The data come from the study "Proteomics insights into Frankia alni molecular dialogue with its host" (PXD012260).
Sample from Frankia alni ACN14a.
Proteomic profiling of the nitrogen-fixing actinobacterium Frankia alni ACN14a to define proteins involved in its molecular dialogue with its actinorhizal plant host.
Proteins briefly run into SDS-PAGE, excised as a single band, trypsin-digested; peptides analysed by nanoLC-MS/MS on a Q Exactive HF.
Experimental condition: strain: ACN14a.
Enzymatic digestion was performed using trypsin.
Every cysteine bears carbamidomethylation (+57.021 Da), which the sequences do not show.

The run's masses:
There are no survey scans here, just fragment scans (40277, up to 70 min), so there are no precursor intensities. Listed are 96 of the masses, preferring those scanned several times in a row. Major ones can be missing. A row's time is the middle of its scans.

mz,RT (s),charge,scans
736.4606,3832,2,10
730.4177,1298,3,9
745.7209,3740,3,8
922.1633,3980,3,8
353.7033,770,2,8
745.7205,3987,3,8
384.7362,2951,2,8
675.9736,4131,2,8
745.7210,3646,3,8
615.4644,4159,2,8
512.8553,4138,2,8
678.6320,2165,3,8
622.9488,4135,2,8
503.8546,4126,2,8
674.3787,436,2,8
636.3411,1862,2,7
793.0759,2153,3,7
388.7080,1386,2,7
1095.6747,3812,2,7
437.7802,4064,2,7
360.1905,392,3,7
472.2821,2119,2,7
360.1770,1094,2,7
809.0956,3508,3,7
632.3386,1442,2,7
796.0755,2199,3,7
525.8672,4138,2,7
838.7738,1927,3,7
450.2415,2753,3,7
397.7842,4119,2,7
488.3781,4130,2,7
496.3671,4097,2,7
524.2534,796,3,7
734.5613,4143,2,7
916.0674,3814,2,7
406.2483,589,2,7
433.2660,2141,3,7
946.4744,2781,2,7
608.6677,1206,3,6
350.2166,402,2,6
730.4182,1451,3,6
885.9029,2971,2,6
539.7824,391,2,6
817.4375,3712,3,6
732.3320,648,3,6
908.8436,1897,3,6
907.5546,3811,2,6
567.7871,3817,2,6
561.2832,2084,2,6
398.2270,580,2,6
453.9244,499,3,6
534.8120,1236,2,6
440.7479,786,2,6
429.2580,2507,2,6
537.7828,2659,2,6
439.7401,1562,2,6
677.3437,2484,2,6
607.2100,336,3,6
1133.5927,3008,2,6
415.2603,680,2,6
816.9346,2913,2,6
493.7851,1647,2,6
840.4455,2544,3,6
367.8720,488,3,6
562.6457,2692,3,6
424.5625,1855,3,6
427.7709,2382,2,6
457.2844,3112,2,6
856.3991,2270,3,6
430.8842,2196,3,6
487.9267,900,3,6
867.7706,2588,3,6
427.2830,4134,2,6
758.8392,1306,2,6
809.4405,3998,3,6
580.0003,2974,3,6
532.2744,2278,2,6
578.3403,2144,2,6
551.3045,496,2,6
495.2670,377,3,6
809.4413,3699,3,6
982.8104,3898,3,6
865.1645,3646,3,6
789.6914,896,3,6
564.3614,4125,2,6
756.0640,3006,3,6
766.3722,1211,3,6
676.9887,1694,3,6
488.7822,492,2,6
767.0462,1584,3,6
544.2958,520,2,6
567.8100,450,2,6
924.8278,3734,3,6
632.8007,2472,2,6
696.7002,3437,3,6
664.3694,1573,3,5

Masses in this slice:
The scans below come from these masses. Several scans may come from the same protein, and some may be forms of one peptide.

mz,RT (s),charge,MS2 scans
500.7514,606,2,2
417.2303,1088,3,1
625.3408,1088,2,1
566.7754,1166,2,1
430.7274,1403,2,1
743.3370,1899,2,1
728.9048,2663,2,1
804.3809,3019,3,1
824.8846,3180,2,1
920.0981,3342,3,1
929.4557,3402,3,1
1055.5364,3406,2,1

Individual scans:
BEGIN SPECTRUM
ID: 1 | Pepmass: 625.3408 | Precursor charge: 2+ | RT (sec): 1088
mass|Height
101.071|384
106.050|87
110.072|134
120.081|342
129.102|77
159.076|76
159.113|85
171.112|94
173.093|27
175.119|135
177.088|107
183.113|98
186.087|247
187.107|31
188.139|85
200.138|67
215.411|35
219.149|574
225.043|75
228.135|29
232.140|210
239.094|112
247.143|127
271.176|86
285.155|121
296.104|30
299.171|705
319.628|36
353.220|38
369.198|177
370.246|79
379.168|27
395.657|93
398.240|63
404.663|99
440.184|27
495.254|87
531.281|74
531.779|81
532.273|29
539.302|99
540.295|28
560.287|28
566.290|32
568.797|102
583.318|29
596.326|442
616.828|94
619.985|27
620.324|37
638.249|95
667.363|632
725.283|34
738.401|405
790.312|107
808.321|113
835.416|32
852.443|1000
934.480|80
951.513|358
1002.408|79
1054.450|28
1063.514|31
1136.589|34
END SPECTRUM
Match: IGQVNAAGGIHGR 0.99
Protein: Leu/Ile/Val-binding protein (LIV-BP) (FRAAL3554, Q0RJW3)
Explained peaks: 175.119 y1; 232.140 y2; 369.198 y3; 539.302 y5; 596.326 y6; 667.363 y7; 738.401 y8; 852.443 y9; 951.513 y10; 540.295 y11(2+); 1136.589 y12; 568.797 y12(2+); 171.112 b2; 299.171 b3; 398.240 b4; 583.318 b6; 835.416 y9-NH3; 934.480 y10-NH3; 531.779 y11-NH3(2+); 560.287 y12-NH3(2+); 495.254 b5-NH3; 566.290 b6-NH3; 271.176 a3; 370.246 a4; 616.828 parent-NH3(2+); 186.087 internal GQ; 200.138 internal QV-CO; 228.135 internal QV; 285.155 internal GQV; 101.071 immonium Q; 110.072 immonium H

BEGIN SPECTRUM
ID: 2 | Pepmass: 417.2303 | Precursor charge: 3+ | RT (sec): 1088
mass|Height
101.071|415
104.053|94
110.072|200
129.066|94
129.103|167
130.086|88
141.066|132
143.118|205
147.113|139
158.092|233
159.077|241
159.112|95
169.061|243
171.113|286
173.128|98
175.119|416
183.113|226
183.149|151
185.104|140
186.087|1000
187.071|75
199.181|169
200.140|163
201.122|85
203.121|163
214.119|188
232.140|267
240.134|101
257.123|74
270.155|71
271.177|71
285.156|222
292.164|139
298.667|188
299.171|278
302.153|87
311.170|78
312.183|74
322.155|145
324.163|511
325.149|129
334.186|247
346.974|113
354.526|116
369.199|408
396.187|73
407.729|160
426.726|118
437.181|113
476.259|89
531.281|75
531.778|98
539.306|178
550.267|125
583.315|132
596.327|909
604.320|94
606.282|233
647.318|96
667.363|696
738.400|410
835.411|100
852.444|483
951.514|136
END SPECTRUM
Same neutral mass as scan 1, at another charge and at about the same time. Shared peaks include scan 1's y2, y3, y5, y6, y7, y8, y9 and y10.
Match: IGQVNAAGGIHGR 0.99
Protein: Leu/Ile/Val-binding protein (LIV-BP) (FRAAL3554, Q0RJW3)
Explained peaks: 175.119 y1; 232.140 y2; 369.199 y3; 185.104 y3(2+); 539.306 y5; 270.155 y5(2+); 596.327 y6; 298.667 y6(2+); 667.363 y7; 334.186 y7(2+); 738.400 y8; 852.444 y9; 426.726 y9(2+); 951.514 y10; 476.259 y10(2+); 171.113 b2; 299.171 b3; 583.315 b6; 158.092 y1-NH3; 835.411 y9-NH3; 531.778 y11-NH3(2+); 143.118 a2; 271.177 a3; 129.066 internal AG; 186.087 internal GQ; 214.119 internal VN; 257.123 internal NAA; 285.156 internal GQV; 101.071 immonium Q; 110.072 immonium H

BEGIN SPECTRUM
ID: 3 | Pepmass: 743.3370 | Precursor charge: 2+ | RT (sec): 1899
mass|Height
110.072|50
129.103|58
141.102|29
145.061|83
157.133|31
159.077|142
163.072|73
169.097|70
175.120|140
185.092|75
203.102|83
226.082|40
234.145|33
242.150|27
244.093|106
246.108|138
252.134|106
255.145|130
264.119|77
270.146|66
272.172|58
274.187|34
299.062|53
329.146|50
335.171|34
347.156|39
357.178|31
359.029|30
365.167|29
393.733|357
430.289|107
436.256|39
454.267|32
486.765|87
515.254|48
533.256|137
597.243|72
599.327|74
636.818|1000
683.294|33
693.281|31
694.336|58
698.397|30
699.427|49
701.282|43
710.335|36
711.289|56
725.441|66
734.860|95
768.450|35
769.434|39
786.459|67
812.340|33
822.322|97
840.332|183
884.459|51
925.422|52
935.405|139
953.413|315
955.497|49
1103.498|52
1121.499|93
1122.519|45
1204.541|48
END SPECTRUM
Match: ENLCGHELPATTGS 0.99
Protein: Leu/Ile/Val-binding protein (LIV-BP) (FRAAL3554, Q0RJW3)
Explained peaks: 163.072 y2; 264.119 y3; 365.167 y4; 533.256 y6; 244.093 b2; 357.178 b3; 711.289 b6; 840.332 b7; 953.413 b8; 1121.499 b10; 145.061 y2-H2O; 246.108 y3-H2O; 347.156 y4-H2O; 226.082 b2-H2O; 693.281 b6-H2O; 822.322 b7-H2O; 935.405 b8-H2O; 1103.498 b10-H2O; 1204.541 b11-H2O; 683.294 a6; 812.340 a7; 925.422 a8; 252.134 internal PAT-H2O; 270.146 internal PAT; 110.072 immonium H

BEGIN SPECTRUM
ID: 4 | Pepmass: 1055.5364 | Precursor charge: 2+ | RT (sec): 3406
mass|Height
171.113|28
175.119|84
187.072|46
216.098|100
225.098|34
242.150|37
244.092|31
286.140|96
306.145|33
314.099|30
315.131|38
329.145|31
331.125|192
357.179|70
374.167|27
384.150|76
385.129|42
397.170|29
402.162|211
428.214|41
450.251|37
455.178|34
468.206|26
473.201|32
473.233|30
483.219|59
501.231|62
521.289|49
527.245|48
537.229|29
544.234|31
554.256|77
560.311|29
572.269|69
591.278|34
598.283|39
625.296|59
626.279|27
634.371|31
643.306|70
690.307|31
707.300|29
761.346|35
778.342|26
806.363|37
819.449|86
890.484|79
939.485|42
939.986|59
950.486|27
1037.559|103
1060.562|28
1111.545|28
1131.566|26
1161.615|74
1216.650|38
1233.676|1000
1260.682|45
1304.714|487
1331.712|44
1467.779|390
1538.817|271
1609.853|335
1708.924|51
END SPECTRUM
Match: SQDAVAAYAPVFAGQLAFQR 0.99
Protein: Luciferase-family oxidoreductase (FRAAL4266, Q0RHW5)
Explained peaks: 175.119 y1; 450.251 y3; 521.289 y4; 634.371 y5; 819.449 y7; 890.484 y8; 1037.559 y9; 1233.676 y11; 1304.714 y12; 1467.779 y13; 1538.817 y14; 1609.853 y15; 1708.924 y16; 216.098 b2; 331.125 b3; 402.162 b4; 501.231 b5; 572.269 b6; 643.306 b7; 806.363 b8; 1216.650 y11-NH3; 939.485 y18-NH3(2+); 314.099 b3-NH3; 384.150 b4-H2O; 483.219 b5-H2O; 554.256 b6-H2O; 625.296 b7-H2O; 626.279 b7-NH3; 374.167 a4; 473.233 a5; 171.113 internal AV; 187.072 internal DA; 242.150 internal QL; 244.092 internal QD; 286.140 internal DAV; 306.145 internal AAY; 315.131 internal QDA; 357.179 internal DAVA; 939.986 y18-NH3(2+) 13C

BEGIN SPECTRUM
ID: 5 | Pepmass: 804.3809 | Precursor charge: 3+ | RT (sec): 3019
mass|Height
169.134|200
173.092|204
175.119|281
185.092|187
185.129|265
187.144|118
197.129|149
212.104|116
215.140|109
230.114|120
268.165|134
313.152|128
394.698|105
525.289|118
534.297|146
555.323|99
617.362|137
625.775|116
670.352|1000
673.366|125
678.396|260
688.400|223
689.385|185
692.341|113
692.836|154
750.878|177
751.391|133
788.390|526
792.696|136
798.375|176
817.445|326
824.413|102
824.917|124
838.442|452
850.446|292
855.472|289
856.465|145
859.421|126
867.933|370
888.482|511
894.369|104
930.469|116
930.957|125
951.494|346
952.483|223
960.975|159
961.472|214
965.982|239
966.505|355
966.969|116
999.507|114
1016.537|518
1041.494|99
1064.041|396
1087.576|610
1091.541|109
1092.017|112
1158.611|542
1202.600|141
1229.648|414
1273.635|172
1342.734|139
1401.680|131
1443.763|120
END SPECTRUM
Match: QTTCWSFVQANHTGDAFSVVR 0.99
Protein: Leu/Ile/Val-binding protein (LIV-BP) (FRAAL3554, Q0RJW3)
Explained peaks: 175.119 y1; 678.396 y6; 850.446 y8; 951.494 y9; 1202.600 y11; 1273.635 y12; 1401.680 y13; 750.878 y14(2+); 824.413 y15(2+); 867.933 y16(2+); 960.975 y17(2+); 230.114 b2; 692.341 y13-H2O(2+); 692.836 y13-NH3(2+); 859.421 y16-NH3(2+); 212.104 b2-H2O; 313.152 b3-H2O; 894.369 b16-NH3(2+); 798.375 parent-H2O(3+); 824.917 y15(2+) 13C; 961.472 y17(2+) 13C

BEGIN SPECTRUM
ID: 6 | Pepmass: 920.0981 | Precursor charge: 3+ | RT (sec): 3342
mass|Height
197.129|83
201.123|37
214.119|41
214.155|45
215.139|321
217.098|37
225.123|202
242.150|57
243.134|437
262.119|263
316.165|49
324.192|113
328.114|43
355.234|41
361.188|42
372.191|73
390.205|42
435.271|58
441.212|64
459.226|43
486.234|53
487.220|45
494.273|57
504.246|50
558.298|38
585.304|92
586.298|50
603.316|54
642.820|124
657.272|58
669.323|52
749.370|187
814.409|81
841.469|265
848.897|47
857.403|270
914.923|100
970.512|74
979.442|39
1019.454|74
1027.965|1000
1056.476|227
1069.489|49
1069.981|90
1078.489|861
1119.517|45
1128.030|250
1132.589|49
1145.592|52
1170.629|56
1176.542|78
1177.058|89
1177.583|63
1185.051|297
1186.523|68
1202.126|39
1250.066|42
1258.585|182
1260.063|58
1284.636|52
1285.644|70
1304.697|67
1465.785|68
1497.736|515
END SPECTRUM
Match: ELFNVTPEDQWDRNAESYELFR 0.99
Protein: Luciferase-family oxidoreductase (FRAAL4266, Q0RHW5)
Explained peaks: 435.271 y3; 814.409 y6; 1284.636 y10; 642.820 y10(2+); 857.403 y13(2+); 914.923 y14(2+); 979.442 y15(2+); 1027.965 y16(2+); 1078.489 y17(2+); 1128.030 y18(2+); 1185.051 y19(2+); 1258.585 y20(2+); 243.134 b2; 390.205 b3; 504.246 b4; 603.316 b5; 848.897 y13-NH3(2+); 1019.454 y16-NH3(2+); 1069.489 y17-H2O(2+); 1069.981 y17-NH3(2+); 1119.517 y18-NH3(2+); 1176.542 y19-NH3(2+); 1250.066 y20-NH3(2+); 225.123 b2-H2O; 372.191 b3-H2O; 486.234 b4-H2O; 487.220 b4-NH3; 585.304 b5-H2O; 586.298 b5-NH3; 215.139 a2; 201.123 internal VT; 214.119 internal NV; 262.119 internal FN; 361.188 internal FNV; 1285.644 y10 13C

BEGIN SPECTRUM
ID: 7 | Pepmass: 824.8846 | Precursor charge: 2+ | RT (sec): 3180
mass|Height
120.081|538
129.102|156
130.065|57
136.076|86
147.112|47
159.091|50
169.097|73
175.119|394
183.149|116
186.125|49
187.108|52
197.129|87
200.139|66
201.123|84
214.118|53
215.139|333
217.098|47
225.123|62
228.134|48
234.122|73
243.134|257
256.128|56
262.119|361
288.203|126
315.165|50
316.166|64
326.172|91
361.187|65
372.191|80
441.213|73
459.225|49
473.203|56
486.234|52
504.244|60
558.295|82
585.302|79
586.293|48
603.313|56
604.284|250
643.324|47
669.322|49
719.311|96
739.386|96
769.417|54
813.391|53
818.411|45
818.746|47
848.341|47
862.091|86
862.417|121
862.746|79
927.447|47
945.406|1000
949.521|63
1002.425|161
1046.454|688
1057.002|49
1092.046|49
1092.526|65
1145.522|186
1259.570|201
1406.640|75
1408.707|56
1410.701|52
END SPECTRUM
Compared with scan 6, this peptide measures about 1109.52 Da lighter. Shared peaks include that scan's b2, b4 and b5. Shifted by that mass, divided by the ion's charge: scan 6's y10 to 175.119 (y1 here), y16(2+) to 473.203 (y7(2+) here).
Match: ELFNVTPEDQWDR 0.99
Protein: Luciferase-family oxidoreductase (FRAAL4266, Q0RHW5)
Explained peaks: 175.119 y1; 604.284 y4; 719.311 y5; 945.406 y7; 473.203 y7(2+); 1046.454 y8; 1145.522 y9; 1259.570 y10; 1406.640 y11; 243.134 b2; 504.244 b4; 603.313 b5; 225.123 b2-H2O; 372.191 b3-H2O; 486.234 b4-H2O; 585.302 b5-H2O; 586.293 b5-NH3; 215.139 a2; 186.125 internal NV-CO; 201.123 internal VT; 214.118 internal NV; 234.122 internal FN-CO; 262.119 internal FN; 315.165 internal NVT; 361.187 internal FNV; 120.081 immonium F; 159.091 immonium W

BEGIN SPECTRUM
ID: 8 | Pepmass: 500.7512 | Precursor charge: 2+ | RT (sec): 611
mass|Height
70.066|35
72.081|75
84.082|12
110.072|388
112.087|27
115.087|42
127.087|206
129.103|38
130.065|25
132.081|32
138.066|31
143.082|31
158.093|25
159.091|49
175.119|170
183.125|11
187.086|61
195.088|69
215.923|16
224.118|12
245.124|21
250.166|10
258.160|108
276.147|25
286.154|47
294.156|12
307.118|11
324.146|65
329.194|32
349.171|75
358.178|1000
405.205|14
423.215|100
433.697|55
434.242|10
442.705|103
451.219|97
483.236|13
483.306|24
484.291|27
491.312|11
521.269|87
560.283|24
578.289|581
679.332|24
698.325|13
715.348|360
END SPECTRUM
Match: VWHGSATSR 0.99
Protein: Luciferase-family oxidoreductase (FRAAL4266, Q0RHW5)
Explained peaks: 175.119 y1; 521.269 y5; 578.289 y6; 715.348 y7; 358.178 y7(2+); 451.219 y8(2+); 286.154 b2; 423.215 b3; 158.093 y1-NH3; 245.124 y2-NH3; 560.283 y6-H2O; 698.325 y7-NH3; 349.171 y7-H2O(2+); 442.705 y8-NH3(2+); 405.205 b3-H2O; 258.160 a2; 195.088 internal HG; 324.146 internal WH; 72.081 immonium V; 110.072 immonium H; 112.087 immonium R-NH3; 159.091 immonium W

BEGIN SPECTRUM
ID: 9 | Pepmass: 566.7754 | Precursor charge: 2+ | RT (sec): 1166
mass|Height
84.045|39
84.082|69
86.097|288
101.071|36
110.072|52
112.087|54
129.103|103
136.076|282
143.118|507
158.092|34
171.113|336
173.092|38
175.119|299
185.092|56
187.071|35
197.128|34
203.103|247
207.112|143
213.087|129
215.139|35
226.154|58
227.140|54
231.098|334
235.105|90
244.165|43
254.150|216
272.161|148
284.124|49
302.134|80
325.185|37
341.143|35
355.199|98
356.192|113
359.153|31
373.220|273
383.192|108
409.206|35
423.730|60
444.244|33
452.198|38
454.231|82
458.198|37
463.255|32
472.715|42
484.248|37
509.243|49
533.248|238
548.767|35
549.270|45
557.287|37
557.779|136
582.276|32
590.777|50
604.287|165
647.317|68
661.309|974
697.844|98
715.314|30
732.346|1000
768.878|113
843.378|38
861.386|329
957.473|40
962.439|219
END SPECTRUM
Match: GLTEAGACPTR 0.99
Protein: Leu/Ile/Val-binding protein (LIV-BP) (FRAAL3554, Q0RJW3)
Explained peaks: 175.119 y1; 373.220 y3; 533.248 y4; 604.287 y5; 661.309 y6; 732.346 y7; 861.386 y8; 962.439 y9; 171.113 b2; 272.161 b3; 158.092 y1-NH3; 356.192 y3-NH3; 715.314 y7-NH3; 843.378 y8-H2O; 472.715 y9-H2O(2+); 254.150 b3-H2O; 383.192 b4-H2O; 454.231 b5-H2O; 143.118 a2; 244.165 a3; 197.128 internal LT-H2O; 203.103 internal TE-CO; 213.087 internal TE-H2O; 215.139 internal LT; 231.098 internal TE; 284.124 internal TEA-H2O; 302.134 internal TEA; 84.045 immonium E-H2O; 86.097 immonium L/I; 112.087 immonium R-NH3

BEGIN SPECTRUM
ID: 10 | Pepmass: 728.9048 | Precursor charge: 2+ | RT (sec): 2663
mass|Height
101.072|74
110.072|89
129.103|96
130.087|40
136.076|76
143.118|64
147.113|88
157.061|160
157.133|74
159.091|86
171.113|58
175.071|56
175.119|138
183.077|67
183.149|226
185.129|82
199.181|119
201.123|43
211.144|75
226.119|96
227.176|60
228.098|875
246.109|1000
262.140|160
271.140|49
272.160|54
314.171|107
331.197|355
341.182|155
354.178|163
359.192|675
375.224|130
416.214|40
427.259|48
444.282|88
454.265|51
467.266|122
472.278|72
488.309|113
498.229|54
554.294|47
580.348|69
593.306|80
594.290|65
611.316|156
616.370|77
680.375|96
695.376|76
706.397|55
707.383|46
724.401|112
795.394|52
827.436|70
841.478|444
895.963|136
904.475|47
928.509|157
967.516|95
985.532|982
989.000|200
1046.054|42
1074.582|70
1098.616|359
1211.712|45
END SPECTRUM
Match: SSALIGSPQQIIDK 0.99
Protein: Luciferase-family oxidoreductase (FRAAL4266, Q0RHW5)
Explained peaks: 147.113 y1; 262.140 y2; 375.224 y3; 488.309 y4; 616.370 y5; 841.478 y7; 928.509 y8; 985.532 y9; 1098.616 y10; 175.071 b2; 246.109 b3; 359.192 b4; 472.278 b5; 129.103 y1-H2O; 130.087 y1-NH3; 967.516 y9-H2O; 157.061 b2-H2O; 228.098 b3-H2O; 341.182 b4-H2O; 454.265 b5-H2O; 695.376 b8-H2O; 331.197 a4; 444.282 a5; 143.118 internal IG-CO; 157.133 internal AL-CO; 171.113 internal IG; 185.129 internal AL; 199.181 internal LI-CO; 226.119 internal PQ; 227.176 internal LI; 272.160 internal SAL; 354.178 internal PQQ; 580.348 internal PQQII; 101.072 immonium Q

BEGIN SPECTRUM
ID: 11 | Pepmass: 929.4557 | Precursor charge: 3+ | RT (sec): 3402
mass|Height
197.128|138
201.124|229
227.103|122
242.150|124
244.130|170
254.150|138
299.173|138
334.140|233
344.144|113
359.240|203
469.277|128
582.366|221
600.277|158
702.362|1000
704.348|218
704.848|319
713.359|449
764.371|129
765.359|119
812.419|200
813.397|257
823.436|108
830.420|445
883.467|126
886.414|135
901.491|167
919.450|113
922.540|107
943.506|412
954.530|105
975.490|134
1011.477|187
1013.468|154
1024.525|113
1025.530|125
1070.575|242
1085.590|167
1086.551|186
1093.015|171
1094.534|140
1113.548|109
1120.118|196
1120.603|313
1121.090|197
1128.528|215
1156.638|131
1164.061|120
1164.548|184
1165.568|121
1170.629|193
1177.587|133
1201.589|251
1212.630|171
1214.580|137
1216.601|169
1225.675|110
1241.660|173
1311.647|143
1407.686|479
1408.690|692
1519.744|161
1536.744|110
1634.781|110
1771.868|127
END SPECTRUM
Match: EGFVNALNAVHDYDAGGLIQPMDIAR 0.90
Protein: Leu/Ile/Val-binding protein (LIV-BP) (FRAAL3554, Q0RJW3)
Explained peaks: 359.240 y3; 702.362 y6; 830.420 y7; 943.506 y8; 1170.629 y11; 1241.660 y12; 1519.744 y14; 1634.781 y15; 1771.868 y16; 886.414 y16(2+); 1177.587 y22(2+); 334.140 b3; 1214.580 b23(2+); 812.419 y7-H2O; 813.397 y7-NH3; 600.277 b6-H2O; 713.359 b7-H2O; 299.173 internal NAL

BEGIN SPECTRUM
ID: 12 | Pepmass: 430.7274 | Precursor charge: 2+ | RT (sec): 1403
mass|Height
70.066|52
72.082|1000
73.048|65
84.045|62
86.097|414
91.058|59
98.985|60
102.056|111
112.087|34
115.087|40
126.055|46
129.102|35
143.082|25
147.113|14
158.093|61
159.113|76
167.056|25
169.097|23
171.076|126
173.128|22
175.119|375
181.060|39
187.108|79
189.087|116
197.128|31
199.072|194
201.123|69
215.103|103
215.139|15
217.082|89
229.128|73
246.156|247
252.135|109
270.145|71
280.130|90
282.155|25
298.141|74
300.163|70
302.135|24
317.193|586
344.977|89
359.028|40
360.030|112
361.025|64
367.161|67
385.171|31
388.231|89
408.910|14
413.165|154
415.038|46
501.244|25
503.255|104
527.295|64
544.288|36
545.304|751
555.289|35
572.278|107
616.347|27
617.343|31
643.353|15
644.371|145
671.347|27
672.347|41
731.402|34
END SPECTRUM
Match: ESVDLAAR 0.99
Protein: Luciferase-family oxidoreductase (FRAAL4266, Q0RHW5)
Explained peaks: 175.119 y1; 246.156 y2; 317.193 y3; 545.304 y5; 644.371 y6; 731.402 y7; 217.082 b2; 158.093 y1-NH3; 229.128 y2-NH3; 300.163 y3-NH3; 527.295 y5-H2O; 199.072 b2-H2O; 298.141 b3-H2O; 413.165 b4-H2O; 102.056 a1; 189.087 a2; 115.087 internal AA-CO; 143.082 internal AA; 159.113 internal SV-CO; 169.097 internal SV-H2O; 187.108 internal SV; 215.103 internal VD; 302.135 internal SVD; 72.082 immonium V; 84.045 immonium E-H2O; 86.097 immonium L/I; 112.087 immonium R-NH3
Likely co-fragmented peptide: TRGDAAVLDAAAR [z=3] - 388.231 y4; 501.244 b5; 503.255 y5; 572.278 b6; 671.347 b7

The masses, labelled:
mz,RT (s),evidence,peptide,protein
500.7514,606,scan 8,VWHGSATSR,Luciferase-family oxidoreductase (Q0RHW5)
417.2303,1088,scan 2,IGQVNAAGGIHGR,Leu/Ile/Val-binding protein (LIV-BP) (Q0RJW3)
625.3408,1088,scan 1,IGQVNAAGGIHGR,Leu/Ile/Val-binding protein (LIV-BP) (Q0RJW3)
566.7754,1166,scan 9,GLTEAGACPTR,Leu/Ile/Val-binding protein (LIV-BP) (Q0RJW3)
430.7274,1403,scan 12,ESVDLAAR,Luciferase-family oxidoreductase (Q0RHW5)
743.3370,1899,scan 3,ENLCGHELPATTGS,Leu/Ile/Val-binding protein (LIV-BP) (Q0RJW3)
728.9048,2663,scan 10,SSALIGSPQQIIDK,Luciferase-family oxidoreductase (Q0RHW5)
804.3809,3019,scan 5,QTTCWSFVQANHTGDAFSVVR,Leu/Ile/Val-binding protein (LIV-BP) (Q0RJW3)
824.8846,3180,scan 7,ELFNVTPEDQWDR,Luciferase-family oxidoreductase (Q0RHW5)
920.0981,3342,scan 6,ELFNVTPEDQWDRNAESYELFR,Luciferase-family oxidoreductase (Q0RHW5)
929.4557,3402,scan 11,EGFVNALNAVHDYDAGGLIQPMDIAR,Leu/Ile/Val-binding protein (LIV-BP) (Q0RJW3)
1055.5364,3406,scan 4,SQDAVAAYAPVFAGQLAFQR,Luciferase-family oxidoreductase (Q0RHW5)

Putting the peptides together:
- Scans 1, 2, 3, 5, 9 and 11: 5 peptides of Leu/Ile/Val-binding protein (LIV-BP) (FRAAL3554, Q0RJW3). These scans cover residues 33-45, 294-330 and 335-369 of its 369 residues.
- Scans 4, 6, 7, 8, 10 and 12: 6 peptides of Luciferase-family oxidoreductase (FRAAL4266, Q0RHW5). These scans cover residues 120-141, 175-191, 244-263 and 281-294 of its 361 residues.